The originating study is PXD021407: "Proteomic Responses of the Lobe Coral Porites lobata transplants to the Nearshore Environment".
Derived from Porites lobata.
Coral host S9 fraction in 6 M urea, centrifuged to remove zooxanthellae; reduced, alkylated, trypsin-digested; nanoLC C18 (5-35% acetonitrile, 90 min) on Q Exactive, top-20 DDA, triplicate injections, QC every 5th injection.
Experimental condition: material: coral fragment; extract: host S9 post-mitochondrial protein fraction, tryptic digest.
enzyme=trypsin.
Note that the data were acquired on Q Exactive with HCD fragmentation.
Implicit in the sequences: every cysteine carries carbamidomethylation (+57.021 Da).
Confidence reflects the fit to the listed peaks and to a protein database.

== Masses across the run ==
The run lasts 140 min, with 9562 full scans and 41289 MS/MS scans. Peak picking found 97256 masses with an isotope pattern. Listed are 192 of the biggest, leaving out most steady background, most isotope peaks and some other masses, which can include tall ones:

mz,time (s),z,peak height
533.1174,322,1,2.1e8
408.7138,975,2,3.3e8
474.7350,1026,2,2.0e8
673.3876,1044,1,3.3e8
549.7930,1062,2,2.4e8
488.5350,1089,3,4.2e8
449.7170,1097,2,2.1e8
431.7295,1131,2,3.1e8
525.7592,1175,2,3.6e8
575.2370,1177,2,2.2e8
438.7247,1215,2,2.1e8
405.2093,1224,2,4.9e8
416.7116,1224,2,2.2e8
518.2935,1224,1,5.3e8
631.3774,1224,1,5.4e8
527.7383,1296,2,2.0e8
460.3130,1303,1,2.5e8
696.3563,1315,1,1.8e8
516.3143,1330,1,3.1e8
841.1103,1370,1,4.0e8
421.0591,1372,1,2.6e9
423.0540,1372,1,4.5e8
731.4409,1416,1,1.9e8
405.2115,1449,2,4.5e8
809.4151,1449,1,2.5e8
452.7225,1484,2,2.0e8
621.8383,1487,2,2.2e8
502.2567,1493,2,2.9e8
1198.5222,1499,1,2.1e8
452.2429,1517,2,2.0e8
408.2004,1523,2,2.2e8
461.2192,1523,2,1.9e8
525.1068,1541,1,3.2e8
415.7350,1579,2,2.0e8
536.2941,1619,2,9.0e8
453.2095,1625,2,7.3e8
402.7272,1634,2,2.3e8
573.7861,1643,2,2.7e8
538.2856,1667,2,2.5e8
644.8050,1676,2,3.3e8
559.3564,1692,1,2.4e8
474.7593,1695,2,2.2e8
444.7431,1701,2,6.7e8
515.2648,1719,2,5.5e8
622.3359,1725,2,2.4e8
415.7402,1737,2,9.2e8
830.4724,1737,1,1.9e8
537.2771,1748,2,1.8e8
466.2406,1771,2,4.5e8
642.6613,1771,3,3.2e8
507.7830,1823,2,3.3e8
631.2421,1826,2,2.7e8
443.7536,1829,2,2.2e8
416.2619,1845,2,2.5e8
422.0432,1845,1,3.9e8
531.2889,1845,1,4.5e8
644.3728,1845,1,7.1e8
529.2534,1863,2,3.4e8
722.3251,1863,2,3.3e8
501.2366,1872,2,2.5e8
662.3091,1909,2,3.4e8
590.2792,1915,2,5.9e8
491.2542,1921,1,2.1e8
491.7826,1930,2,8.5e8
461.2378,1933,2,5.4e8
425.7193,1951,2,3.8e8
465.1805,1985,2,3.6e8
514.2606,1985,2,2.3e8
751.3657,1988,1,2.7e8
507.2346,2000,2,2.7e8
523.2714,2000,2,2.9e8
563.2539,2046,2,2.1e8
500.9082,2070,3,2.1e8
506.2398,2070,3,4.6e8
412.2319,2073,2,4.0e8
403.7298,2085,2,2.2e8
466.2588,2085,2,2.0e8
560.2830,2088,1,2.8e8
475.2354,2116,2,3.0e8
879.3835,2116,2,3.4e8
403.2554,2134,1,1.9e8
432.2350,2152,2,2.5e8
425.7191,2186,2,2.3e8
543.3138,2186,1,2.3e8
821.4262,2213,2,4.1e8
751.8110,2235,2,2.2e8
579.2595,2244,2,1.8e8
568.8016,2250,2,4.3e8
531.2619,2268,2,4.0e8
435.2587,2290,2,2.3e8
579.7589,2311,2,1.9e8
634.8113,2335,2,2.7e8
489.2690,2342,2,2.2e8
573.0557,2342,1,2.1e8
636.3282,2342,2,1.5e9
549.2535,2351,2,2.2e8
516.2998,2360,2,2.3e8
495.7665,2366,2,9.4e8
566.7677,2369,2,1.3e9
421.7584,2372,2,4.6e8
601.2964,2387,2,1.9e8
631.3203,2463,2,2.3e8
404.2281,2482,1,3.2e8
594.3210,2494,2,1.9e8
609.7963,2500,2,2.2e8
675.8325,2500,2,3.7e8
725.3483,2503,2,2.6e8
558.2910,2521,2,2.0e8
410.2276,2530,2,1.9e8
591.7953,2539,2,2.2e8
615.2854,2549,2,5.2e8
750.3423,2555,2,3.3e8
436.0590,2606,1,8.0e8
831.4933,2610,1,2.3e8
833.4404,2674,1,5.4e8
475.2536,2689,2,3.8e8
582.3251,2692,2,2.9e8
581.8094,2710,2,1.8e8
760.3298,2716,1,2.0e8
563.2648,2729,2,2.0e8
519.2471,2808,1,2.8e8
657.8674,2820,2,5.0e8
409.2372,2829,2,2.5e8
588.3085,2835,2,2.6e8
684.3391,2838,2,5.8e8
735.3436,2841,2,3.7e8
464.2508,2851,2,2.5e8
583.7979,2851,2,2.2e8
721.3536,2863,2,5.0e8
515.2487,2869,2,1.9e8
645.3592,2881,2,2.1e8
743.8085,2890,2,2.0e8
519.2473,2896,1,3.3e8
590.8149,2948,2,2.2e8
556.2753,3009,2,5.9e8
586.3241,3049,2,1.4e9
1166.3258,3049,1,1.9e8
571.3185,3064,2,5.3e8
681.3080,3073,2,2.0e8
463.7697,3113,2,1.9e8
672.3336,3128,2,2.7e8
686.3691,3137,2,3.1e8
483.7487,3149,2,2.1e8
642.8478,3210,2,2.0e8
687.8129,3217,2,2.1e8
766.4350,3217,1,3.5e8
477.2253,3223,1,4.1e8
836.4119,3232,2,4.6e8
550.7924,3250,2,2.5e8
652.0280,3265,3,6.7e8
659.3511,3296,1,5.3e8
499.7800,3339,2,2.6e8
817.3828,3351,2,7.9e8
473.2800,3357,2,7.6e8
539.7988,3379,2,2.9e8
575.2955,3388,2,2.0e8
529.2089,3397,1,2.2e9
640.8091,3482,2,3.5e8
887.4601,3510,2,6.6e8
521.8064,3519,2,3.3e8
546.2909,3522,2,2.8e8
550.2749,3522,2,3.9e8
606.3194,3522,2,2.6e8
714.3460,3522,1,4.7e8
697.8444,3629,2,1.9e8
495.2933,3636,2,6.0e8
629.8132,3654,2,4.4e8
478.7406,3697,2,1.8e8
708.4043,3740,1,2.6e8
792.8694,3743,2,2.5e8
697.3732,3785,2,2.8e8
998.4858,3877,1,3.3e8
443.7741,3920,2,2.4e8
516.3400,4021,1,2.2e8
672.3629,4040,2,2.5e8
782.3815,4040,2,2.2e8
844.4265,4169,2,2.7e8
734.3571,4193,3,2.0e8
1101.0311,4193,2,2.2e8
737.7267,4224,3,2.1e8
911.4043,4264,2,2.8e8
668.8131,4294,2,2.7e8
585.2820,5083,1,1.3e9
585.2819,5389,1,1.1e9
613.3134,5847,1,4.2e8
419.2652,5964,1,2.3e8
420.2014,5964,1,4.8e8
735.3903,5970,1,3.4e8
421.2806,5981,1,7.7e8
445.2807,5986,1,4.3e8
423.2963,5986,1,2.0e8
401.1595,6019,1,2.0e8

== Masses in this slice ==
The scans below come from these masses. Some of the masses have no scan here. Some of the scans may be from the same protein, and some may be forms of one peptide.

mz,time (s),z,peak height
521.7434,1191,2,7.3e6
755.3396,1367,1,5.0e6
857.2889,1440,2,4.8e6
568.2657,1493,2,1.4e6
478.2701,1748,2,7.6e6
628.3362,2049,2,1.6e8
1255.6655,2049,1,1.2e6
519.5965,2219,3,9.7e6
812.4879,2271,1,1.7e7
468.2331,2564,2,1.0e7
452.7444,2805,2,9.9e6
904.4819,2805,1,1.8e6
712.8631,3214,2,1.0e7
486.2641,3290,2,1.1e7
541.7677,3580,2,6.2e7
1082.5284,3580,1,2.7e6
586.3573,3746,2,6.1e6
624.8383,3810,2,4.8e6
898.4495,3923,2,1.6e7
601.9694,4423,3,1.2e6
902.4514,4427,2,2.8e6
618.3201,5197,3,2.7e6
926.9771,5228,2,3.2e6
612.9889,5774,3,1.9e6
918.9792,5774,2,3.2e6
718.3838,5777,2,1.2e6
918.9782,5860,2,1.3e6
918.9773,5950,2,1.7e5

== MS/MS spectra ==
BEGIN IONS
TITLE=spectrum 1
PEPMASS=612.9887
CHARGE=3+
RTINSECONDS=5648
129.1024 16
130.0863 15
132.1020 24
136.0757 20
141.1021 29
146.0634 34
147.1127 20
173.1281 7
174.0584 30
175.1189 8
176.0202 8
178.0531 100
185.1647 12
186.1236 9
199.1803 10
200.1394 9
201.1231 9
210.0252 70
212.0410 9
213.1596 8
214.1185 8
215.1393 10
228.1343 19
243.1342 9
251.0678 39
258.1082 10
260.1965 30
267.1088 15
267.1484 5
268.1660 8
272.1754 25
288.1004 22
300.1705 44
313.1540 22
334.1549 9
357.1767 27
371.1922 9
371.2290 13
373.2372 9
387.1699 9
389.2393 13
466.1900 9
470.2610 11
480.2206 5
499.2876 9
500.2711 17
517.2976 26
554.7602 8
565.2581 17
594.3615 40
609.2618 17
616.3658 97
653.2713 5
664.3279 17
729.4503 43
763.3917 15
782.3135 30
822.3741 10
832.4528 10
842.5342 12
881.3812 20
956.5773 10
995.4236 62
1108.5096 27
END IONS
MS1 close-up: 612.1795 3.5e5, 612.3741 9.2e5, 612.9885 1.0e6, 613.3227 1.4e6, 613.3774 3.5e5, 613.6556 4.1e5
Interpretation: (+42.01)-MNVEHEVNLLVQEIK [0.99]
From: Costars domain-containing protein (PLOB_00021697, A0ABN8RJN6)
Fragment ions: y1 147.1127; y2 260.1965; y3 389.2393; y4 517.2976; y5 616.3658; y6 729.4503; y7 842.5342; y8 956.5773; y14^2+ 832.4528; b1 174.0584; b2 288.1004; b3 387.1699; b5 653.2713; b6 782.3135; b7 881.3812; b8 995.4236; b9 1108.5096; b9^2+ 554.7602; y1-H2O 129.1024; y1-NH3 130.0863; y3-H2O 371.2290; y4-H2O 499.2876; y4-NH3 500.2711; y5-NH3^2+ 300.1705; a1 146.0634; LV-CO internal 185.1647; NV-CO internal 186.1236; NL-CO internal 200.1394; LV internal 213.1596; NV internal 214.1185; EI-CO internal 215.1393; NL internal 228.1343; EI internal 243.1342; QE internal 258.1082; EH internal 267.1088; VQE internal 357.1767; QEI internal 371.1922; LVQE internal 470.2610; NVEH internal 480.2206

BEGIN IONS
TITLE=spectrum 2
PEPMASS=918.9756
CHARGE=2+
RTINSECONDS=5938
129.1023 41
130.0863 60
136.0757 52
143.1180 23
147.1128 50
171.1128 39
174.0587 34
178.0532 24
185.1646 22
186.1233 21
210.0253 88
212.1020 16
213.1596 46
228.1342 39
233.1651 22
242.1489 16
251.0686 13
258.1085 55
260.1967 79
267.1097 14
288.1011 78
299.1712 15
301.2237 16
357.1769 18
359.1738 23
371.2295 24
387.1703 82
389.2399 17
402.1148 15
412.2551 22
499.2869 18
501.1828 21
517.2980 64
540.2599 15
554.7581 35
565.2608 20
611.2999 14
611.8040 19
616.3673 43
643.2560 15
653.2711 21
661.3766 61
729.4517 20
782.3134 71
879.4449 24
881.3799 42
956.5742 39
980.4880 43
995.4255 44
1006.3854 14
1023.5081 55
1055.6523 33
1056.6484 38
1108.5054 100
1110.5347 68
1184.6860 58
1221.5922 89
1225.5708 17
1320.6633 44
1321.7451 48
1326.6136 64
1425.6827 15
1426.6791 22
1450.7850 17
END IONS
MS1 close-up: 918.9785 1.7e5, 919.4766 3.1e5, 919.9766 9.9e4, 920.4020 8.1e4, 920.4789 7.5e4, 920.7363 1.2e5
The same neutral mass as scan 1, in a different charge state, but 5 min later. Shared peaks include that scan's b9^2+, y1, y2, y3, y4, y5, y6 and y8.
Interpretation: (+42.01)-MNVEHEVNLLVQEIK [0.90]
From: Costars domain-containing protein (PLOB_00021697, A0ABN8RJN6)
Fragment ions: y1 147.1128; y2 260.1967; y3 389.2399; y4 517.2980; y5 616.3673; y6 729.4517; y8 956.5742; y9 1055.6523; y10 1184.6860; y11 1321.7451; y11^2+ 661.3766; y12 1450.7850; b1 174.0587; b2 288.1011; b3 387.1703; b5 653.2711; b6 782.3134; b7 881.3799; b8 995.4255; b9 1108.5054; b9^2+ 554.7581; b10 1221.5922; b10^2+ 611.2999; b11 1320.6633; y1-H2O 129.1023; y1-NH3 130.0863; y3-H2O 371.2295; y4-H2O 499.2869; a3 359.1738; LV-CO internal 185.1646; LV internal 213.1596; NL internal 228.1342; QE internal 258.1085; EH internal 267.1097; VQE internal 357.1769; b10^2+ M+1 611.8040; y9 M+1 1056.6484

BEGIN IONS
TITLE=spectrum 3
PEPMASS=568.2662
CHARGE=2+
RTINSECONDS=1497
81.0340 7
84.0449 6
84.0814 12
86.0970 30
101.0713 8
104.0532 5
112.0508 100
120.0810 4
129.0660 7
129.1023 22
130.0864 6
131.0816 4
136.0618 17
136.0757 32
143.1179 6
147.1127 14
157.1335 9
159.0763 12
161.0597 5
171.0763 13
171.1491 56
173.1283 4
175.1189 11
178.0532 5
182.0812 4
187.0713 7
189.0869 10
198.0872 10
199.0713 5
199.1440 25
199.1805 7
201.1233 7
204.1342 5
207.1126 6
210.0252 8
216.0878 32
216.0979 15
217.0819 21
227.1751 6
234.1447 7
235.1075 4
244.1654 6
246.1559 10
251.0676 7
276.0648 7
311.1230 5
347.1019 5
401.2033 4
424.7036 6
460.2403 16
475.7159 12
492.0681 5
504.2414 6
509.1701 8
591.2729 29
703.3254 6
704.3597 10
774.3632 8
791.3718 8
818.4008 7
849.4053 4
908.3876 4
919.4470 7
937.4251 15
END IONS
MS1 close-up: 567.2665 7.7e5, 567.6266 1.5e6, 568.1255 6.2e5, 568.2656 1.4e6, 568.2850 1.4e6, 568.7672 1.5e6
Interpretation: TDTNLSEEAR [0.99]
From: Arsenite methyltransferase (PLOB_00002966, A0ABN8N5T0)
Fragment ions: y1 175.1189; y2 246.1559; y4 504.2414; y5 591.2729; y6 704.3597; y7 818.4008; y8 919.4470; b2 217.0819; b2-H2O 199.0713; a2 189.0869; E-H2O immonium 84.0449; L/I immonium 86.0970

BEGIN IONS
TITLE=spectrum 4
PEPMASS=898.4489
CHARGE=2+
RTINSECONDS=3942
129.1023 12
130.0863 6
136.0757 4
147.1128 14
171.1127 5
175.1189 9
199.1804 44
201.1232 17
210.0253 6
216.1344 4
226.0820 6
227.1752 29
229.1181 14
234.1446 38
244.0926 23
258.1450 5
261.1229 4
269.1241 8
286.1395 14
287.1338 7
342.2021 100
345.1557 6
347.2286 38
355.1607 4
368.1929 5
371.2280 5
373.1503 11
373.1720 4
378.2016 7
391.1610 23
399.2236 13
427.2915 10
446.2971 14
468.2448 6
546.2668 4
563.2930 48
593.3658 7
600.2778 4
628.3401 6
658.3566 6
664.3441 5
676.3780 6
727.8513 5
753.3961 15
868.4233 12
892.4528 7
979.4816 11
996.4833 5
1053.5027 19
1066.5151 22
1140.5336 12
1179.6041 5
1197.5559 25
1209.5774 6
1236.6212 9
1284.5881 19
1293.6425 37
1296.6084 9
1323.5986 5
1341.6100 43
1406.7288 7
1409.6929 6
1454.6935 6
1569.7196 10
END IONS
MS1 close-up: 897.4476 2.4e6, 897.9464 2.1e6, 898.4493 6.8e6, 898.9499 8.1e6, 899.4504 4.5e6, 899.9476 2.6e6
Interpretation: ILDLGSGSGQDCFVLSK [0.99]
From: Arsenite methyltransferase (PLOB_00002966, A0ABN8N5T0)
Fragment ions: y1 147.1128; y2 234.1446; y3 347.2286; y4 446.2971; y5 593.3658; y6 753.3961; y7 868.4233; y8 996.4833; y9 1053.5027; y10 1140.5336; y11 1197.5559; y12 1284.5881; y13 1341.6100; y14 1454.6935; y14^2+ 727.8513; y15 1569.7196; b2 227.1752; b3 342.2021; y1-H2O 129.1023; y1-NH3 130.0863; y2-H2O 216.1344; y13-H2O 1323.5986; a2 199.1804; LG internal 171.1127; LS internal 201.1232; LD internal 229.1181; QD internal 244.0926; LGS internal 258.1450; DLG internal 286.1395; DLGS internal 373.1720; LDLG internal 399.2236

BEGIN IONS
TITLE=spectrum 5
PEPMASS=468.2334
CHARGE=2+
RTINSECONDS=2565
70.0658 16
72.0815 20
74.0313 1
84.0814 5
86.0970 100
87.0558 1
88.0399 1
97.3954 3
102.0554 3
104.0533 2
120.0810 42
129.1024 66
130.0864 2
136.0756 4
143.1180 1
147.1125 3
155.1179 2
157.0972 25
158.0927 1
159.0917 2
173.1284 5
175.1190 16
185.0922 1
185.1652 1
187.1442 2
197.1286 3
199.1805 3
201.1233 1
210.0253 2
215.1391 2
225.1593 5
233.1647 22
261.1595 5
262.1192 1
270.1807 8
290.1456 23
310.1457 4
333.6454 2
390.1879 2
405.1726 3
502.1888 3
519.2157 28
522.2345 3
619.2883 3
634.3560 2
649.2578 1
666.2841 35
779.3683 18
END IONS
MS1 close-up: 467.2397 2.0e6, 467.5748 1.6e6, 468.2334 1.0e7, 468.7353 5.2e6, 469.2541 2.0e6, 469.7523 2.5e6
Interpretation: GVLFNDDR [0.99]
From: Costars domain-containing protein (PLOB_00021697, A0ABN8RJN6)
Fragment ions: y1 175.1190; y2 290.1456; y3 405.1726; y4 519.2157; y5 666.2841; y5^2+ 333.6454; y6 779.3683; y6^2+ 390.1879; b2 157.0972; b3 270.1807; y1-NH3 158.0927; y4-NH3 502.1888; y5-NH3 649.2578; a2 129.1024; LF-CO internal 233.1647; LF internal 261.1595; FN internal 262.1192; V immonium 72.0815; L/I immonium 86.0970; N immonium 87.0558; D immonium 88.0399; F immonium 120.0810

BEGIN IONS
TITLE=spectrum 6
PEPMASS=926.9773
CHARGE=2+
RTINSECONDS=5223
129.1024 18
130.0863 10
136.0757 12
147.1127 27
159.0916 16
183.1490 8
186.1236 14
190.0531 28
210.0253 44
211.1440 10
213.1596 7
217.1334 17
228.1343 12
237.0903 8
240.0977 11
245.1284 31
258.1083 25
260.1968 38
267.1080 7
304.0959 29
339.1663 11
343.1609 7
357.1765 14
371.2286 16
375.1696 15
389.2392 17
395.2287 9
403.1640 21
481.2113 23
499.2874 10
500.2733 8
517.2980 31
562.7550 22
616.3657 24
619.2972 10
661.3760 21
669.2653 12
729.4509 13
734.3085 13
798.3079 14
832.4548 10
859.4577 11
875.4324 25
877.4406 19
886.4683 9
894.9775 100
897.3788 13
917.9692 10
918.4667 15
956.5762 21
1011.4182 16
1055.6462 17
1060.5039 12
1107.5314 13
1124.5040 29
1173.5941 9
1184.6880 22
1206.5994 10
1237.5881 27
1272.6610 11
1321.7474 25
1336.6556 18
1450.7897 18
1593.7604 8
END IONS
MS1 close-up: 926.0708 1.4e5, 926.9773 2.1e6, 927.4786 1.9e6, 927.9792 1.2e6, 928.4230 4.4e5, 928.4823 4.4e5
Relative to scan 1, the neutral mass is about 16.00 Da heavier. Recurring here: scan 1's y1, y2, y3, y4, y5, y6, y8 and y14^2+. Shifted by that mass: that scan's b1 to 190.0531, b2 to 304.0959, b3 to 403.1640, b5 to 669.2653, b6 to 798.3079.
Interpretation: (+42.01)-M(+15.99)NVEHEVNLLVQEIK [0.99]
From: Costars domain-containing protein (PLOB_00021697, A0ABN8RJN6)
Fragment ions: y1 147.1127; y2 260.1968; y3 389.2392; y4 517.2980; y5 616.3657; y6 729.4509; y8 956.5762; y9 1055.6462; y10 1184.6880; y11 1321.7474; y11^2+ 661.3760; y12 1450.7897; y14^2+ 832.4548; b1 190.0531; b2 304.0959; b3 403.1640; b5 669.2653; b6 798.3079; b7 897.3788; b8 1011.4182; b9 1124.5040; b9^2+ 562.7550; b10 1237.5881; b10^2+ 619.2972; b11 1336.6556; b13 1593.7604; y1-H2O 129.1024; y1-NH3 130.0863; y3-H2O 371.2286; y4-H2O 499.2874; y4-NH3 500.2733; b2-CH4SO 240.0977; b3-CH4SO 339.1663; b6-CH4SO 734.3085; b9-CH4SO 1060.5039; b10-CH4SO 1173.5941; b11-CH4SO 1272.6610; a3 375.1696; prec-CH4SO^2+ 894.9775; prec-H2O^2+ 917.9692; prec-NH3^2+ 918.4667; LV internal 213.1596; NL internal 228.1343; QE internal 258.1083; EH internal 267.1080; NVE internal 343.1609; VQE internal 357.1765

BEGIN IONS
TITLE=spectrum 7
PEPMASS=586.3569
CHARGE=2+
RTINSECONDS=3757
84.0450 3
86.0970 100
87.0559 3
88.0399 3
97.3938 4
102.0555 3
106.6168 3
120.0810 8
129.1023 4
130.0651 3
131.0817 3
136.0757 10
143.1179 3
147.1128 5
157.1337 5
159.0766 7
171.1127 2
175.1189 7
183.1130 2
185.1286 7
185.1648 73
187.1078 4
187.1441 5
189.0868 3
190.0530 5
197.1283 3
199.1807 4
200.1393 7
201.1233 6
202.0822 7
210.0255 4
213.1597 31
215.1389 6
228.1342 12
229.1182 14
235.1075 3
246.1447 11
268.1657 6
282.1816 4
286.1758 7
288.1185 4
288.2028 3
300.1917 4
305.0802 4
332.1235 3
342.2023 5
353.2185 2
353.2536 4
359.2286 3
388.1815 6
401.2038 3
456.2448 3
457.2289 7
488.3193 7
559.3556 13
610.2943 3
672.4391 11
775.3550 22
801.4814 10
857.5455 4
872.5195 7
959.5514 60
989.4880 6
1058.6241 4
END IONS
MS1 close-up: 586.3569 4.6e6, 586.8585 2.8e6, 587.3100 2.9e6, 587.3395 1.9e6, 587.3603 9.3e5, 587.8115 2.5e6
Interpretation: IVSAELATVLR [0.99]
From: Arsenite methyltransferase (PLOB_00002966, A0ABN8N5T0)
Fragment ions: y1 175.1189; y2 288.2028; y4 488.3193; y5 559.3556; y6 672.4391; y7 801.4814; y8 872.5195; y9 959.5514; y10 1058.6241; b2 213.1597; b3 300.1917; b3-H2O 282.1816; b4-H2O 353.2185; a2 185.1648; SA-CO internal 131.0817; LA-CO internal 157.1337; SA internal 159.0766; TV-H2O internal 183.1130; LA internal 185.1286; VS internal 187.1078; TV internal 201.1233; LAT-H2O internal 268.1657; LAT internal 286.1758; SAE internal 288.1185; SAEL internal 401.2038; E-H2O immonium 84.0450; L/I immonium 86.0970; E immonium 102.0555

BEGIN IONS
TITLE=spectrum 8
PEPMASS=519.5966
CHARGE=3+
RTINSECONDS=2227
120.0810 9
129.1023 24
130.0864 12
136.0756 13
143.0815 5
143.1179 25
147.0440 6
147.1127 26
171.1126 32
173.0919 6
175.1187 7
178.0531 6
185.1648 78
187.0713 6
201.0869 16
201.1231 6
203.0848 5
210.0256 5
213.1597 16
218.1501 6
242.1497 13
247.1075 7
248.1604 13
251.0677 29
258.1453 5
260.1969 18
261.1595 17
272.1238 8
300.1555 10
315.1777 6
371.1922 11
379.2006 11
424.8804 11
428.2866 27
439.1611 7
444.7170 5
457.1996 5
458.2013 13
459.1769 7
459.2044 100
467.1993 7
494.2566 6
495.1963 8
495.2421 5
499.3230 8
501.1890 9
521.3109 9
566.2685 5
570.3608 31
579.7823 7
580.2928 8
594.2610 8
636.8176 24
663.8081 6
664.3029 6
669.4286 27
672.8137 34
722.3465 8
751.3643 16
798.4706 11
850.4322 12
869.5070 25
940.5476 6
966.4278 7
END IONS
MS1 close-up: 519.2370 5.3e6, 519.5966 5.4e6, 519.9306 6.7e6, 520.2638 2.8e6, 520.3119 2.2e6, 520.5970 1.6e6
Interpretation: LVGENGHVTGVDMTK [0.99]
From: Arsenite methyltransferase (PLOB_00002966, A0ABN8N5T0)
Fragment ions: y1 147.1127; y2 248.1604; y3 379.2006; y7 751.3643; y8 850.4322; y11^2+ 579.7823; y13^2+ 672.8137; y14^2+ 722.3465; b2 213.1597; y1-H2O 129.1023; y1-NH3 130.0864; y13-H2O^2+ 663.8081; y13-NH3^2+ 664.3029; a2 185.1648; VTG internal 258.1453; GVD internal 272.1238

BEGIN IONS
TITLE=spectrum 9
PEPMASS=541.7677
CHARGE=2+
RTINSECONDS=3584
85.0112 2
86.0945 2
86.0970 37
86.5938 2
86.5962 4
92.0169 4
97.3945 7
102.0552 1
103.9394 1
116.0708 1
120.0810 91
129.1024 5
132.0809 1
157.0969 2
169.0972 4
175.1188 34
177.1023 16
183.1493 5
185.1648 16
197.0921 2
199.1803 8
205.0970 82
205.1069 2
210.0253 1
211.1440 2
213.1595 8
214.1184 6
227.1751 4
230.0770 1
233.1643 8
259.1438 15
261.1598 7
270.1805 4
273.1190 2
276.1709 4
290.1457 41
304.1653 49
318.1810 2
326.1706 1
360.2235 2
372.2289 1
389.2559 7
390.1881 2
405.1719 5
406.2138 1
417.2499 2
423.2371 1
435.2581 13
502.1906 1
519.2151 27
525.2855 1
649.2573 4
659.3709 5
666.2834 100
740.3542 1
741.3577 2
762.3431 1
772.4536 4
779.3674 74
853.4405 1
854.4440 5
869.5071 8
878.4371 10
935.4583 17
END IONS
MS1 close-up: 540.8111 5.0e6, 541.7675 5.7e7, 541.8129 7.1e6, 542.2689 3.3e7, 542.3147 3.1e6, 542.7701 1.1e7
Against scan 5, this peptide measures about 147.07 Da heavier. Recurring here: that scan's y1, y2, y3, y4, y5, y6 and y6^2+. Moved by the same mass: scan 5's b2 to 304.1653 (b3 here), b3 to 417.2499 (b4 here).
Interpretation: FGVLFNDDR [0.99]
From: Costars domain-containing protein (PLOB_00021697, A0ABN8RJN6)
Fragment ions: y1 175.1188; y2 290.1457; y3 405.1719; y4 519.2151; y5 666.2834; y6 779.3674; y6^2+ 390.1881; y7 878.4371; y8 935.4583; b2 205.0970; b3 304.1653; b4 417.2499; y2-NH3 273.1190; y4-NH3 502.1906; y5-NH3 649.2573; y6-NH3 762.3431; a2 177.1023; a3 276.1709; a4 389.2559; GV-CO internal 129.1024; GV internal 157.0969; VL-CO internal 185.1648; VL internal 213.1595; ND internal 230.0770; LF-CO internal 233.1643; LF internal 261.1598; GVL internal 270.1805; L/I immonium 86.0970; F immonium 120.0810

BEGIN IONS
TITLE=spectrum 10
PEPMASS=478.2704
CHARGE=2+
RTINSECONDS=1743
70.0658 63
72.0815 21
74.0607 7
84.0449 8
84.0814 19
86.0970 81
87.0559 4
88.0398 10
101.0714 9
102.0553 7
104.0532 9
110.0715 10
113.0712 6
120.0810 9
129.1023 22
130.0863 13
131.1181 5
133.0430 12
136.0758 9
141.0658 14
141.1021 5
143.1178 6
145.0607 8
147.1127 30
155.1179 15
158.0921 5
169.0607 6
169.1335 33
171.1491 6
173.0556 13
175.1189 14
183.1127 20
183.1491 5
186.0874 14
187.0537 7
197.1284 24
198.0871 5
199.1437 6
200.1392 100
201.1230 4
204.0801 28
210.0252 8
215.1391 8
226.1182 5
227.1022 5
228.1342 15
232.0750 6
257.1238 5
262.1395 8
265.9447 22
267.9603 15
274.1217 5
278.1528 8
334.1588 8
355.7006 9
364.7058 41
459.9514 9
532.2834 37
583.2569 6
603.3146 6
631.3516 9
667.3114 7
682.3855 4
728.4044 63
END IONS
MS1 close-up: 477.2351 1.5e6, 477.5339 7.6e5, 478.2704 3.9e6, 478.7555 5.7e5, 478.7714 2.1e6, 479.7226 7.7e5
Interpretation: NLPVTNAAR [0.98]
From: Uncharacterized protein (PLOB_00028309, A0ABN8NU85)
Fragment ions: y1 175.1189; y5 532.2834; y6 631.3516; y7 728.4044; y7^2+ 364.7058; b2 228.1342; y1-NH3 158.0921; y7-H2O^2+ 355.7006; a1 87.0559; a2 200.1392; PV-CO internal 169.1335; VT-H2O internal 183.1127; NA internal 186.0874; PV internal 197.1284; VT internal 201.1230; NAA internal 257.1238; P immonium 70.0658; V immonium 72.0815; T immonium 74.0607; L/I immonium 86.0970

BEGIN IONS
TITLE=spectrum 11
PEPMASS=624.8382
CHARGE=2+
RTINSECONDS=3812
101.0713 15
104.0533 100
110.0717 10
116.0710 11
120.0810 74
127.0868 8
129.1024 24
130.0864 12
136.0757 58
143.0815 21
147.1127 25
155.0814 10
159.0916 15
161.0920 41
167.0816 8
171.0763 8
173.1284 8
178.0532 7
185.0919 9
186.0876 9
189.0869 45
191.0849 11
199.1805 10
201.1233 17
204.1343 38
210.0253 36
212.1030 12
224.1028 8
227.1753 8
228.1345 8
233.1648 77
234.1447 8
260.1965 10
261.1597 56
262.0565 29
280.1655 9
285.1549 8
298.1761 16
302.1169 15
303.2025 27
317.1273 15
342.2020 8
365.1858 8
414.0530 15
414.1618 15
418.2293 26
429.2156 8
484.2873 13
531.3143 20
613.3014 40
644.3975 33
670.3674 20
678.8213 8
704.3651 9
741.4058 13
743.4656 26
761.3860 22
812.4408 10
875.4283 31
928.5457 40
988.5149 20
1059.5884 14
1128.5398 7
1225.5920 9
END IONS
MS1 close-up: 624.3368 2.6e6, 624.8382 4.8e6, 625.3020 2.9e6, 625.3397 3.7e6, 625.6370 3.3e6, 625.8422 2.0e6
Interpretation: TSMGQVLLDVGK at M+1 [0.99]
From: Uncharacterized protein (PLOB_00028309, A0ABN8NU85)
Fragment ions: y1 147.1127; y2 204.1343; y3 303.2025; y4 418.2293; y5 531.3143; y6 644.3975; y7 743.4656; y9 928.5457; y10 1059.5884; b2 189.0869; y1-H2O 129.1024; y1-NH3 130.0864; b2-H2O 171.0763; b3-H2O 302.1169; b8-H2O 812.4408; a2 161.0920; GQV internal 285.1549; MGQ internal 317.1273; LLD internal 342.2020; Q immonium 101.0713; M immonium 104.0533

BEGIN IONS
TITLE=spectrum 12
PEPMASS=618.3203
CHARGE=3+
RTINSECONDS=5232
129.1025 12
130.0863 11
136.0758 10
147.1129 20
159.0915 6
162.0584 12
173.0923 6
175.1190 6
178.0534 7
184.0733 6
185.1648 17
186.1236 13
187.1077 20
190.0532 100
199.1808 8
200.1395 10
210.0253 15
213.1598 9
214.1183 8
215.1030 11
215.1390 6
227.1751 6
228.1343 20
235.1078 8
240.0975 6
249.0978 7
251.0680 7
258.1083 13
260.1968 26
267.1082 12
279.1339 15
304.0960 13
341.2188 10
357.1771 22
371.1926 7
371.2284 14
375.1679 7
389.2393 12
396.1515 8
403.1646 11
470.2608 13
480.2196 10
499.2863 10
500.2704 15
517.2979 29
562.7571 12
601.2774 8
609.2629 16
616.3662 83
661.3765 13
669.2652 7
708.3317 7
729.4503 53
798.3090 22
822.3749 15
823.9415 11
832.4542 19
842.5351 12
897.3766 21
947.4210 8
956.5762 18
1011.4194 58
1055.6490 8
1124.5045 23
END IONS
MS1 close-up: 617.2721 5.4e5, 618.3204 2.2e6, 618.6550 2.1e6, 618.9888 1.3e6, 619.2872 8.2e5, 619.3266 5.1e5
Same neutral mass as scan 6, in a different charge state and at about the same time. Recurring here: scan 6's y3, y4, y5, y6, y8, y9, y11^2+ and y14^2+.
Interpretation: (+42.01)-M(+15.99)NVEHEVNLLVQEIK [0.99]
From: Costars domain-containing protein (PLOB_00021697, A0ABN8RJN6)
Fragment ions: y1 147.1129; y2 260.1968; y3 389.2393; y4 517.2979; y5 616.3662; y6 729.4503; y7 842.5351; y8 956.5762; y9 1055.6490; y11^2+ 661.3765; y14^2+ 832.4542; b1 190.0532; b2 304.0960; b3 403.1646; b5 669.2652; b6 798.3090; b7 897.3766; b8 1011.4194; b9 1124.5045; b9^2+ 562.7571; y1-H2O 129.1025; y1-NH3 130.0863; y3-H2O 371.2284; y4-H2O 499.2863; y4-NH3 500.2704; y14-NH3^2+ 823.9415; b2-CH4SO 240.0975; b8-CH4SO 947.4210; a1 162.0584; a3 375.1679; LV-CO internal 185.1648; NV-CO internal 186.1236; LL-CO internal 199.1808; NL-CO internal 200.1395; LV internal 213.1598; NV internal 214.1183; LL internal 227.1751; NL internal 228.1343; EH-H2O internal 249.0978; QE internal 258.1083; EH internal 267.1082; NLL internal 341.2188; VQE internal 357.1771; QEI internal 371.1926; EHE internal 396.1515; LVQE internal 470.2608; NVEH internal 480.2196

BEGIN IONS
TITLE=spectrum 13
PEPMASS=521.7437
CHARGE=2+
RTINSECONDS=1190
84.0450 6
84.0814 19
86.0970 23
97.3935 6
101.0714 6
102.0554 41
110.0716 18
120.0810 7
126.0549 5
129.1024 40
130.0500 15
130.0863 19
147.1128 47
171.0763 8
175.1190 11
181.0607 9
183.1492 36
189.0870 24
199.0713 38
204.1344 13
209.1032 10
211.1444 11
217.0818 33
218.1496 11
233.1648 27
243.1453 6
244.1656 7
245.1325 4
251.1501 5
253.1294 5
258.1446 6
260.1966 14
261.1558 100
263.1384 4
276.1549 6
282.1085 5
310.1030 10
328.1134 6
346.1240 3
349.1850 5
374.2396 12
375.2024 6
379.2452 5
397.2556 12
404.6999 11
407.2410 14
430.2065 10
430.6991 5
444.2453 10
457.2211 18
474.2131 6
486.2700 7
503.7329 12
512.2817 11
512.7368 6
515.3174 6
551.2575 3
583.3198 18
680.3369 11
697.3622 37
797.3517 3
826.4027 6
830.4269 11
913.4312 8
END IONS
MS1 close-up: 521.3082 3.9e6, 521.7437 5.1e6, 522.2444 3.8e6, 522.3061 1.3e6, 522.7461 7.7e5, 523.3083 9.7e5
Interpretation: (+42.01)-SSENADHIK [0.99]
From: a variant or close relative of Arsenite methyltransferase (PLOB_00002966, A0ABN8N5T0)
Fragment ions: y1 147.1128; y2 260.1966; y3 397.2556; y4 512.2817; y5 583.3198; y6 697.3622; y6^2+ 349.1850; y7 826.4027; y8 913.4312; y8^2+ 457.2211; b1 130.0500; b2 217.0818; b3 346.1240; y1-H2O 129.1024; y1-NH3 130.0863; y3-H2O 379.2452; y6-NH3 680.3369; y7-H2O^2+ 404.6999; b2-H2O 199.0713; b3-H2O 328.1134; a1 102.0554; a2 189.0870; prec-H2O^2+ 512.7368; HI internal 251.1501; E-H2O immonium 84.0450; K-NH3 immonium 84.0814; L/I immonium 86.0970; H immonium 110.0716

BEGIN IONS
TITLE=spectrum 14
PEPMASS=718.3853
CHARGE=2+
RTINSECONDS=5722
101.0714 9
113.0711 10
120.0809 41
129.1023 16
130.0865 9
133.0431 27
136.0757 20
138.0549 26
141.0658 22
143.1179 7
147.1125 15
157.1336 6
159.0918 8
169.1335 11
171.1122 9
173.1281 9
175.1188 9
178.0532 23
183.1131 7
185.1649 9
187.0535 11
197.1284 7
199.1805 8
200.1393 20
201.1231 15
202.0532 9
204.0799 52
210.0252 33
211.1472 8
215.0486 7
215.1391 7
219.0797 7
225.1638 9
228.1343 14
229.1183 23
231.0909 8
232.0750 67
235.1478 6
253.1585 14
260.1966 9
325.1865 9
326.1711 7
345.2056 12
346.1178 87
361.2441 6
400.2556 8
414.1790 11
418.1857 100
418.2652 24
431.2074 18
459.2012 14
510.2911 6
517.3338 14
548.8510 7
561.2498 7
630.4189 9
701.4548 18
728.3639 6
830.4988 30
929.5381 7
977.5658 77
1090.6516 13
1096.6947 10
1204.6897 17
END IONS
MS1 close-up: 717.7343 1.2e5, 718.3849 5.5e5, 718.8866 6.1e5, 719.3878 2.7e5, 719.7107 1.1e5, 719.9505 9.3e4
Interpretation: CANIFEALVGTLK [0.99]
From: Costars domain-containing protein (PLOB_00021697, A0ABN8RJN6)
Fragment ions: y1 147.1125; y2 260.1966; y3 361.2441; y4 418.2652; y5 517.3338; y6 630.4189; y7 701.4548; y8 830.4988; y9 977.5658; y10 1090.6516; y11 1204.6897; b2 232.0750; b3 346.1178; b4 459.2012; y1-H2O 129.1023; y1-NH3 130.0865; y4-H2O 400.2556; a1 133.0431; a2 204.0799; a4 431.2074; TL-H2O internal 197.1284; NI-CO internal 200.1393; TL internal 215.1391; NI internal 228.1343; F immonium 120.0809

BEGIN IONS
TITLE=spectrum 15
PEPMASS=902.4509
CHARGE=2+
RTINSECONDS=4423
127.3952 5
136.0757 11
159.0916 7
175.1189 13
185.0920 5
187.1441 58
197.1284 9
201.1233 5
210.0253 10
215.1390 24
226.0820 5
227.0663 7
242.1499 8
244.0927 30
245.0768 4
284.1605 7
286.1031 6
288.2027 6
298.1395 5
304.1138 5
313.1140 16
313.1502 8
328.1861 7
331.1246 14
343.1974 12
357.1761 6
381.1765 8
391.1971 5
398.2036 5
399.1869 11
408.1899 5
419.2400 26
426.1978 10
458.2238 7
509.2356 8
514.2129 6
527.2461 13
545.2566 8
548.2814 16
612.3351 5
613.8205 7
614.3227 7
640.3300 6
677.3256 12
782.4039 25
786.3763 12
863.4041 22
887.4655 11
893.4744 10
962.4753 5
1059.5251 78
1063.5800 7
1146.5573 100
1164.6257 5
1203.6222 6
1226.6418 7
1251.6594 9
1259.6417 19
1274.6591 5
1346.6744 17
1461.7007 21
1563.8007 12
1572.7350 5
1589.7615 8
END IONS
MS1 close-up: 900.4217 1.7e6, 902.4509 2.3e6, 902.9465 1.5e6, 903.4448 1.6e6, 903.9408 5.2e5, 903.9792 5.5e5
Interpretation: TIQDSISPVWEEPFR [0.99]
From: Uncharacterized protein (PLOB_00028309, A0ABN8NU85)
Fragment ions: y1 175.1189; y3 419.2400; y4 548.2814; y5 677.3256; y6 863.4041; y7 962.4753; y8 1059.5251; y9 1146.5573; y10 1259.6417; y11 1346.6744; y12 1461.7007; y13 1589.7615; b2 215.1390; b3 343.1974; b4 458.2238; b5 545.2566; y13-NH3 1572.7350; y13-H2O^2+ 786.3763; b2-H2O 197.1284; b5-H2O 527.2461; b6-H2O 640.3300; a2 187.1441; SP internal 185.0920; SI internal 201.1233; IQ internal 242.1499; QD internal 244.0927; SPV internal 284.1605; QDS-H2O internal 313.1140; QDS internal 331.1246; IQD internal 357.1761; W immonium 159.0916

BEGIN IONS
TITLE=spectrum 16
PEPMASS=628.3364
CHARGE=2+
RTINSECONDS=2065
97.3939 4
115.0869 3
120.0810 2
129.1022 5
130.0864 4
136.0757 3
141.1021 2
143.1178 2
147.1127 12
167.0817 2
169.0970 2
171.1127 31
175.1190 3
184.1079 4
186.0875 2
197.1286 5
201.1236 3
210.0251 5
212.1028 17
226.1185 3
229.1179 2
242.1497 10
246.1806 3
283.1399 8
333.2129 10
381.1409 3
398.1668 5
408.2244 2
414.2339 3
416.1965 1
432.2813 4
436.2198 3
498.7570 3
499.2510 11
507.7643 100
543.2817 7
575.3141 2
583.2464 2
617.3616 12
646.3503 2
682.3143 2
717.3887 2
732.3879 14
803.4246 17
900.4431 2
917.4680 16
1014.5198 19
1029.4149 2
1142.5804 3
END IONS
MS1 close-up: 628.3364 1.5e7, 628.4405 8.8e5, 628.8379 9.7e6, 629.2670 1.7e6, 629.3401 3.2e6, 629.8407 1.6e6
Interpretation: LGAPNADGQVSVK [0.99]
From: Costars domain-containing protein (PLOB_00021697, A0ABN8RJN6)
Fragment ions: y1 147.1127; y2 246.1806; y3 333.2129; y4 432.2813; y6 617.3616; y7 732.3879; y8 803.4246; y9 917.4680; y10 1014.5198; y10^2+ 507.7643; y11^2+ 543.2817; y12 1142.5804; b2 171.1127; b3 242.1497; y1-H2O 129.1022; y1-NH3 130.0864; y9-NH3 900.4431; y10-H2O^2+ 498.7570; y10-NH3^2+ 499.2510; b5-NH3 436.2198; a2 143.1178; AP-CO internal 141.1021; AP internal 169.0970; PN-CO internal 184.1079; NA internal 186.0875; PN internal 212.1028; GAP internal 226.1185; APN internal 283.1399; PNAD internal 398.1668; QVSV internal 414.2339; PNADGQ internal 583.2464

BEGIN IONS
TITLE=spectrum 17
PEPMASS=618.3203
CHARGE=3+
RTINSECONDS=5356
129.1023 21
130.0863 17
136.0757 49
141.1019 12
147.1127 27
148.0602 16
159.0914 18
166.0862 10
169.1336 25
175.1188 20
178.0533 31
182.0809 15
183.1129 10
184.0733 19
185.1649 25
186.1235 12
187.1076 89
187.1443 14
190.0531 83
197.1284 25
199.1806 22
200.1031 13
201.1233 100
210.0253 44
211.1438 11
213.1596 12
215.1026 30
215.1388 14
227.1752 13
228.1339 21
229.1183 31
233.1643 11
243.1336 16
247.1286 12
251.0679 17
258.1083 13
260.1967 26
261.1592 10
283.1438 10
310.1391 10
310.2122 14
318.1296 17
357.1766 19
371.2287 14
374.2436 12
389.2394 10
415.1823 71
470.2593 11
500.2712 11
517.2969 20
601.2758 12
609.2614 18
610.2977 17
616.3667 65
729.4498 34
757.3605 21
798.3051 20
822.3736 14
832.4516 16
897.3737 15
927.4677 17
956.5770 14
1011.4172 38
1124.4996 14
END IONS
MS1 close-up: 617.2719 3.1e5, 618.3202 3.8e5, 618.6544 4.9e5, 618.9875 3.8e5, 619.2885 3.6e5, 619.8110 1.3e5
The same precursor as scan 12, but 2 min later. Recurring here: that scan's y1, y2, y3, y4, y5, y6, y8 and y14^2+.
Interpretation: (+42.01)-M(+15.99)NVEHEVNLLVQEIK [0.99]
From: Costars domain-containing protein (PLOB_00021697, A0ABN8RJN6)
Fragment ions: y1 147.1127; y2 260.1967; y3 389.2394; y4 517.2969; y5 616.3667; y6 729.4498; y8 956.5770; y14^2+ 832.4516; b1 190.0531; b6 798.3051; b7 897.3737; b8 1011.4172; b9 1124.4996; y1-H2O 129.1023; y1-NH3 130.0863; y3-H2O 371.2287; y4-NH3 500.2712; b10-H2O^2+ 610.2977; VQE internal 357.1766; LVQE internal 470.2593

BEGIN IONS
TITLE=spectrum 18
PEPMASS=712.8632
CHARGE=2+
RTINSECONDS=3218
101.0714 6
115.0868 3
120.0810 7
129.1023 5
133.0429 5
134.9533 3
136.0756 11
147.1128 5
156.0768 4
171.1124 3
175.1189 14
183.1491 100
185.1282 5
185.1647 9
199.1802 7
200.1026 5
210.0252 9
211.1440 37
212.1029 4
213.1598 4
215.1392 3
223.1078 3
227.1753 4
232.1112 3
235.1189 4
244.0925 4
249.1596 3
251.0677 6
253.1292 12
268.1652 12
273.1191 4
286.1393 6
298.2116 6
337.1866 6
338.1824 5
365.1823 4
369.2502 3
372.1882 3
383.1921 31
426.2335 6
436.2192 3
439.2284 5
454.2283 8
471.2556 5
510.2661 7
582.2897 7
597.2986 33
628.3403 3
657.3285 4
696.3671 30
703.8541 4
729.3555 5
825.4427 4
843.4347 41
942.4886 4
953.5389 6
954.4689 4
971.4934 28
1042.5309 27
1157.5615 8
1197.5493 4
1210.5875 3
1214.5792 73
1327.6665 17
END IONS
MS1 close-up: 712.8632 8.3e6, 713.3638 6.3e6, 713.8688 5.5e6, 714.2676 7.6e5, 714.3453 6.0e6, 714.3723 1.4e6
Interpretation: PLGDAQFVSATYR [0.99]
From: Arsenite methyltransferase (PLOB_00002966, A0ABN8N5T0)
Fragment ions: y1 175.1189; y2 338.1824; y3 439.2284; y4 510.2661; y5 597.2986; y6 696.3671; y7 843.4347; y8 971.4934; y9 1042.5309; y10 1157.5615; y11 1214.5792; y12 1327.6665; b2 211.1440; b3 268.1652; b4 383.1921; b5 454.2283; b6 582.2897; b7 729.3555; y8-NH3 954.4689; y11-NH3 1197.5493; b4-H2O 365.1823; b5-H2O 436.2192; a2 183.1491; a5 426.2335; prec-H2O^2+ 703.8541; LG internal 171.1124; AQ internal 200.1026; GDA internal 244.0925; LGD internal 286.1393; Q immonium 101.0714; F immonium 120.0810; Y immonium 136.0756

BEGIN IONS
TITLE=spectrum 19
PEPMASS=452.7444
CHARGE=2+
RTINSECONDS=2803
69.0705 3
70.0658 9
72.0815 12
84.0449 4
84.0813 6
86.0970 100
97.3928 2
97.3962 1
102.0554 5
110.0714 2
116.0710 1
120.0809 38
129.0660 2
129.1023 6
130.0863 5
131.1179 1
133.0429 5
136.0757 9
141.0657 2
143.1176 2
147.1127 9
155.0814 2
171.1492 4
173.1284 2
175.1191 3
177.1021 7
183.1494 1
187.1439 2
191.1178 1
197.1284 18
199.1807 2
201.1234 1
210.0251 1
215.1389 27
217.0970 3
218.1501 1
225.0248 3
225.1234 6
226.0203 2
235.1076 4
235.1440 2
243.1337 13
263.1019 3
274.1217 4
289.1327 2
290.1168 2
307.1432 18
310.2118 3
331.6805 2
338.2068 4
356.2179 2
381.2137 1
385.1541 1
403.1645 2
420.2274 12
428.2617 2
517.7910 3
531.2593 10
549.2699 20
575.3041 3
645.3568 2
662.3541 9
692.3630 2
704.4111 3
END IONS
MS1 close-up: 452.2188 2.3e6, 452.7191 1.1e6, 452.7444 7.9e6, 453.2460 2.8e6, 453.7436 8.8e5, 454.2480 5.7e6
Interpretation: ELIELCK [0.85] or something else [0.15]
From: Arsenite methyltransferase (PLOB_00002966, A0ABN8N5T0)
Fragment ions: y1 147.1127; y2 307.1432; y3 420.2274; y4 549.2699; y5 662.3541; y5^2+ 331.6805; b2 243.1337; b3 356.2179; y1-H2O 129.1023; y1-NH3 130.0863; y2-H2O 289.1327; y2-NH3 290.1168; y4-H2O 531.2593; b2-H2O 225.1234; b3-H2O 338.2068; a1 102.0554; a2 215.1389; LC internal 274.1217; ELC-H2O internal 385.1541; ELC internal 403.1645; E-H2O immonium 84.0449; K-NH3 immonium 84.0813; L/I immonium 86.0970; C(cam) immonium 133.0429

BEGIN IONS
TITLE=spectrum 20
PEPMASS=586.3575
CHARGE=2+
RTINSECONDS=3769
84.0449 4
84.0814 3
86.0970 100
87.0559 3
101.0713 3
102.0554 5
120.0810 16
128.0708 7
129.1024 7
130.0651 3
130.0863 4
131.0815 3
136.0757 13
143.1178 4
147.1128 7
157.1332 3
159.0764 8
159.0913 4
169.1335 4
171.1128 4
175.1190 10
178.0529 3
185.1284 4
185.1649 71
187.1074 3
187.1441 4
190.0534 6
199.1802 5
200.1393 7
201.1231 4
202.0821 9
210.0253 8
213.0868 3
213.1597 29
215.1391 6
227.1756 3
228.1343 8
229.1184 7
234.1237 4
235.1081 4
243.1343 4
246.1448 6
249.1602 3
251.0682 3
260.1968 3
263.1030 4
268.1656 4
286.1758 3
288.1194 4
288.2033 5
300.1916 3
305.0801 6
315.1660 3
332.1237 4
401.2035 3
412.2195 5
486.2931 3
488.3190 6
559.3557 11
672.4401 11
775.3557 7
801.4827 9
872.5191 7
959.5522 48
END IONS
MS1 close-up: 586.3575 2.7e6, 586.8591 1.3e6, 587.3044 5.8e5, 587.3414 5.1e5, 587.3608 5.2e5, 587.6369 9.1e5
The same precursor as scan 7 and at about the same time. The peaks in common include scan 7's y1, y2, y4, y5, y6, y7, y8 and y9.
Interpretation: IVSAELATVLR [0.99]
From: Arsenite methyltransferase (PLOB_00002966, A0ABN8N5T0)
Fragment ions: y1 175.1190; y2 288.2033; y4 488.3190; y5 559.3557; y6 672.4401; y7 801.4827; y8 872.5191; y9 959.5522; b2 213.1597; b3 300.1916; a2 185.1649; SA-CO internal 131.0815; LA-CO internal 157.1332; SA internal 159.0764; LA internal 185.1284; VS internal 187.1074; TV internal 201.1231; EL-CO internal 215.1391; EL internal 243.1343; LAT-H2O internal 268.1656; LAT internal 286.1758; SAE internal 288.1194; SAEL internal 401.2035; E-H2O immonium 84.0449; L/I immonium 86.0970; E immonium 102.0554

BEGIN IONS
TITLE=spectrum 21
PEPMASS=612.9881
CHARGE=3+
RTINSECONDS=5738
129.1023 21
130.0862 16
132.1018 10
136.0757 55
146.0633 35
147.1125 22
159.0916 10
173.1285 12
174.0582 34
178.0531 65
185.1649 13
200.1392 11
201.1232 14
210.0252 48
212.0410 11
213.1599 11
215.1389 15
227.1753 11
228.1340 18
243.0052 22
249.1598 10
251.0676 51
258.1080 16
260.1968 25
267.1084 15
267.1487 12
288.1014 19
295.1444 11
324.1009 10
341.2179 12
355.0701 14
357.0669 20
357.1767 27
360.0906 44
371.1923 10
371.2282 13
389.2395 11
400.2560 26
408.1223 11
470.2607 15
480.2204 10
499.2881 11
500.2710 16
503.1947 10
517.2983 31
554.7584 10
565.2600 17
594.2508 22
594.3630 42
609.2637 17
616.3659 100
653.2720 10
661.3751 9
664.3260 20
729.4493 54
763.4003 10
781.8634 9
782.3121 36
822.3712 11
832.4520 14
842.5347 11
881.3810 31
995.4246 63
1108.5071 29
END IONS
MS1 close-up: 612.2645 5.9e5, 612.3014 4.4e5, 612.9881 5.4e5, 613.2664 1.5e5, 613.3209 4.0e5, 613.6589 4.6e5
Same precursor as scan 1. Shared peaks include that scan's y1, y2, y3, y4, y5, y6, y7 and y14^2+.
Interpretation: (+42.01)-MNVEHEVNLLVQEIK [0.99]
From: Costars domain-containing protein (PLOB_00021697, A0ABN8RJN6)
Fragment ions: y1 147.1125; y2 260.1968; y3 389.2395; y4 517.2983; y5 616.3659; y6 729.4493; y7 842.5347; y11^2+ 661.3751; y14^2+ 832.4520; b1 174.0582; b2 288.1014; b5 653.2720; b6 782.3121; b7 881.3810; b8 995.4246; b9 1108.5071; b9^2+ 554.7584; y1-H2O 129.1023; y1-NH3 130.0862; y3-H2O 371.2282; y4-H2O 499.2881; y4-NH3 500.2710; a1 146.0633; LV-CO internal 185.1649; NL-CO internal 200.1392; LV internal 213.1599; LL internal 227.1753; NL internal 228.1340; QE internal 258.1080; EH internal 267.1084; NLL internal 341.2179; VQE internal 357.1767; QEI internal 371.1923; LVQE internal 470.2607; NVEH internal 480.2204

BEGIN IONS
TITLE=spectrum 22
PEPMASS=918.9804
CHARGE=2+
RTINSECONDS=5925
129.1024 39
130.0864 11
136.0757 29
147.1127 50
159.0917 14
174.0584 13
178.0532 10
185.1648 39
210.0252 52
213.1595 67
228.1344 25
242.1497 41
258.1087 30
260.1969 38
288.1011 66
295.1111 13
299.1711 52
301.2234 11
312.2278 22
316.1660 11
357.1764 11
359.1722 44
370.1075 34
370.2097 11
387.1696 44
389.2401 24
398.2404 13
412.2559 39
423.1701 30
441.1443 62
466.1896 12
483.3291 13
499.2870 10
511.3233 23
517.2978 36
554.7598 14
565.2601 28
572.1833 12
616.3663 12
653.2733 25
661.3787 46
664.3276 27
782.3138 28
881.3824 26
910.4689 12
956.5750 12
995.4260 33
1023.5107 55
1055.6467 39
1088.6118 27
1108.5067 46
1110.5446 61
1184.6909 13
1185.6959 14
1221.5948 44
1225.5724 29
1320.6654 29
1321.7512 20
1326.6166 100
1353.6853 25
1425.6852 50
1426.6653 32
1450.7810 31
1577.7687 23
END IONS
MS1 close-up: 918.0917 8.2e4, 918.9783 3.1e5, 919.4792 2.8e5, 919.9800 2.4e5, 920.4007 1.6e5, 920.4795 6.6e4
The same neutral mass as scan 1, at another charge, but 5 min later. Shared peaks include scan 1's b9, b9^2+, y1, y2, y3, y4, y5 and y8.
Interpretation: (+42.01)-MNVEHEVNLLVQEIK [0.99]
From: Costars domain-containing protein (PLOB_00021697, A0ABN8RJN6)
Fragment ions: y1 147.1127; y2 260.1969; y3 389.2401; y4 517.2978; y5 616.3663; y8 956.5750; y9 1055.6467; y10 1184.6909; y11 1321.7512; y11^2+ 661.3787; y12 1450.7810; b1 174.0584; b2 288.1011; b3 387.1696; b5 653.2733; b6 782.3138; b7 881.3824; b8 995.4260; b9 1108.5067; b9^2+ 554.7598; b10 1221.5948; b11 1320.6654; b13 1577.7687; y1-H2O 129.1024; y1-NH3 130.0864; y4-H2O 499.2870; a3 359.1722; prec-NH3^2+ 910.4689; LV-CO internal 185.1648; LV internal 213.1595; NL internal 228.1344; QE internal 258.1087; VQE internal 357.1764; y10 M+1 1185.6959

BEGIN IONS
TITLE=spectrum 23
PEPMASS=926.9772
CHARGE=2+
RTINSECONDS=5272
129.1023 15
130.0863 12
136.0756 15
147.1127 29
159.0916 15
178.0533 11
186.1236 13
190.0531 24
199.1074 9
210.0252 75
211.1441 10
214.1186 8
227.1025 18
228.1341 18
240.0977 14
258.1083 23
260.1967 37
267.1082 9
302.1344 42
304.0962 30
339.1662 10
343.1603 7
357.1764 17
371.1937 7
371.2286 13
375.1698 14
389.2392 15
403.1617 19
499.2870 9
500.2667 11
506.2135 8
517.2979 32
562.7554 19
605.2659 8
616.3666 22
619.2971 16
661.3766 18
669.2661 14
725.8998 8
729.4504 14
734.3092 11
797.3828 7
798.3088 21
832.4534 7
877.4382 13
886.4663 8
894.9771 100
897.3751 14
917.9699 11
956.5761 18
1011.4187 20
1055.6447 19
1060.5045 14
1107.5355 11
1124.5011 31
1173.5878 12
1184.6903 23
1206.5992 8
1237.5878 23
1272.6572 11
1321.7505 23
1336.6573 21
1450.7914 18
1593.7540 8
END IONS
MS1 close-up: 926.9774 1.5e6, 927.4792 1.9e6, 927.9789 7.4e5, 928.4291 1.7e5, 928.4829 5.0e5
Same precursor as scan 6. Shared peaks include that scan's y6, y8, y9, y10, y11, y11^2+, y12 and y14^2+.
Interpretation: (+42.01)-M(+15.99)NVEHEVNLLVQEIK [0.99]
From: Costars domain-containing protein (PLOB_00021697, A0ABN8RJN6)
Fragment ions: y1 147.1127; y2 260.1967; y3 389.2392; y4 517.2979; y5 616.3666; y6 729.4504; y8 956.5761; y9 1055.6447; y10 1184.6903; y11 1321.7505; y11^2+ 661.3766; y12 1450.7914; y12^2+ 725.8998; y14^2+ 832.4534; b1 190.0531; b2 304.0962; b3 403.1617; b5 669.2661; b6 798.3088; b7 897.3751; b8 1011.4187; b8^2+ 506.2135; b9 1124.5011; b9^2+ 562.7554; b10 1237.5878; b10^2+ 619.2971; b11 1336.6573; b13 1593.7540; b13^2+ 797.3828; y1-H2O 129.1023; y1-NH3 130.0863; y3-H2O 371.2286; y4-H2O 499.2870; y4-NH3 500.2667; b2-CH4SO 240.0977; b3-CH4SO 339.1662; b5-CH4SO 605.2659; b6-CH4SO 734.3092; b9-CH4SO 1060.5045; b10-CH4SO 1173.5878; b11-CH4SO 1272.6572; a3 375.1698; prec-CH4SO^2+ 894.9771; prec-H2O^2+ 917.9699; NV-CO internal 186.1236; NV internal 214.1186; NL internal 228.1341; QE internal 258.1083; EH internal 267.1082; NVE internal 343.1603; VQE internal 357.1764; QEI internal 371.1937

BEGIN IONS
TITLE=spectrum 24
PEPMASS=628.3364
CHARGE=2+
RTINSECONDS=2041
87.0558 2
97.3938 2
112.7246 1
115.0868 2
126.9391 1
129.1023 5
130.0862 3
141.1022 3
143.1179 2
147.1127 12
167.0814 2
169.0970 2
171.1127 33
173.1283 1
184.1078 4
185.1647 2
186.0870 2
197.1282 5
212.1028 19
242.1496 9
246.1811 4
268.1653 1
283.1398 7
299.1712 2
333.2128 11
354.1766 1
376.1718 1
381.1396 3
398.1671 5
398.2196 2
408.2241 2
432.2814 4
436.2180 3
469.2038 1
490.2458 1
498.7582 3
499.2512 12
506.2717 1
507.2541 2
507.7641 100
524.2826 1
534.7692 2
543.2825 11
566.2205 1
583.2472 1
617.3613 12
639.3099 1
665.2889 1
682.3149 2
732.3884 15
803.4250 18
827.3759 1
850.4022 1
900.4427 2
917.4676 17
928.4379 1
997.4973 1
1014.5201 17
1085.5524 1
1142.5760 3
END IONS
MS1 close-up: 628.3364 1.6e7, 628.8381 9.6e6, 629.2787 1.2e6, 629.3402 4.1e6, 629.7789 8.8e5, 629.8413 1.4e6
The same precursor as scan 16 and at about the same time. The peaks in common include scan 16's y6, y7, y8, y9, y10, y10^2+, y11^2+ and y12.
Interpretation: LGAPNADGQVSVK [0.99]
From: Costars domain-containing protein (PLOB_00021697, A0ABN8RJN6)
Fragment ions: y1 147.1127; y2 246.1811; y3 333.2128; y4 432.2814; y6 617.3613; y7 732.3884; y8 803.4250; y9 917.4676; y10 1014.5201; y10^2+ 507.7641; y11 1085.5524; y11^2+ 543.2825; y12 1142.5760; b2 171.1127; b3 242.1496; b6 524.2826; b7 639.3099; y1-H2O 129.1023; y1-NH3 130.0862; y9-NH3 900.4427; y10-NH3 997.4973; y10-H2O^2+ 498.7582; y10-NH3^2+ 499.2512; y11-NH3^2+ 534.7692; b5-NH3 436.2180; b6-H2O 506.2717; b6-NH3 507.2541; a2 143.1179; AP-CO internal 141.1022; AP internal 169.0970; PN-CO internal 184.1078; NA internal 186.0870; PN internal 212.1028; APN internal 283.1398; APNA internal 354.1766; PNAD internal 398.1671; PNADGQ internal 583.2472; N immonium 87.0558

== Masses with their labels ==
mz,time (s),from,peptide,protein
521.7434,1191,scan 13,(+42.01)-SSENADHIK,a variant or close relative of Arsenite methyltransferase (A0ABN8N5T0)
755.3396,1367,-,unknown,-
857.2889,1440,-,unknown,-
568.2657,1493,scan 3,TDTNLSEEAR,Arsenite methyltransferase (A0ABN8N5T0)
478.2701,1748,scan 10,NLPVTNAAR,Uncharacterized protein (A0ABN8NU85)
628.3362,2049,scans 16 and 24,LGAPNADGQVSVK,Costars domain-containing protein (A0ABN8RJN6)
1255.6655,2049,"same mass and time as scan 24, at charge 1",LGAPNADGQVSVK,Costars domain-containing protein (A0ABN8RJN6)
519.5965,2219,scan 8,LVGENGHVTGVDMTK,Arsenite methyltransferase (A0ABN8N5T0)
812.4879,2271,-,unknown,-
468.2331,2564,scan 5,GVLFNDDR,Costars domain-containing protein (A0ABN8RJN6)
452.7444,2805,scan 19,ELIELCK,Arsenite methyltransferase (A0ABN8N5T0)
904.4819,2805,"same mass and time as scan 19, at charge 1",ELIELCK,Arsenite methyltransferase (A0ABN8N5T0)
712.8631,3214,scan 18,PLGDAQFVSATYR,Arsenite methyltransferase (A0ABN8N5T0)
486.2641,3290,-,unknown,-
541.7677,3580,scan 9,FGVLFNDDR,Costars domain-containing protein (A0ABN8RJN6)
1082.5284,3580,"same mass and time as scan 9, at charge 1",FGVLFNDDR,Costars domain-containing protein (A0ABN8RJN6)
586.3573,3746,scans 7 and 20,IVSAELATVLR,Arsenite methyltransferase (A0ABN8N5T0)
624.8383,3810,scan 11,TSMGQVLLDVGK at M+1,Uncharacterized protein (A0ABN8NU85)
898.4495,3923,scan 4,ILDLGSGSGQDCFVLSK,Arsenite methyltransferase (A0ABN8N5T0)
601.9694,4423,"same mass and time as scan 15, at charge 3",TIQDSISPVWEEPFR,Uncharacterized protein (A0ABN8NU85)
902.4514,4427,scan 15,TIQDSISPVWEEPFR,Uncharacterized protein (A0ABN8NU85)
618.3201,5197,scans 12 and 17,(+42.01)-M(+15.99)NVEHEVNLLVQEIK,Costars domain-containing protein (A0ABN8RJN6)
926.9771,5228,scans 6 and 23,(+42.01)-M(+15.99)NVEHEVNLLVQEIK,Costars domain-containing protein (A0ABN8RJN6)
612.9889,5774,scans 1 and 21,(+42.01)-MNVEHEVNLLVQEIK,Costars domain-containing protein (A0ABN8RJN6)
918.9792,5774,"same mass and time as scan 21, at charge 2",(+42.01)-MNVEHEVNLLVQEIK,Costars domain-containing protein (A0ABN8RJN6)
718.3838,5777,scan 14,CANIFEALVGTLK,Costars domain-containing protein (A0ABN8RJN6)
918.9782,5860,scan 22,(+42.01)-MNVEHEVNLLVQEIK,Costars domain-containing protein (A0ABN8RJN6)
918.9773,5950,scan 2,(+42.01)-MNVEHEVNLLVQEIK,Costars domain-containing protein (A0ABN8RJN6)

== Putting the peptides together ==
- Scans 1, 2, 5, 6, 9, 12, 14, 16, 17, 21, 22, 23 and 24: 5 peptides of Costars domain-containing protein (PLOB_00021697, A0ABN8RJN6). These scans cover residues 1-15 and 17-51 of its 82 residues.
- Scans 3, 4, 7, 8, 13, 18, 19 and 20: 7 peptides of Arsenite methyltransferase (PLOB_00002966, A0ABN8N5T0) or of its close relatives.
- Scans 10, 11 and 15: 3 peptides of Uncharacterized protein (PLOB_00028309, A0ABN8NU85). These scans cover residues 472-480, 500-514 and 731-742 of its 763 residues.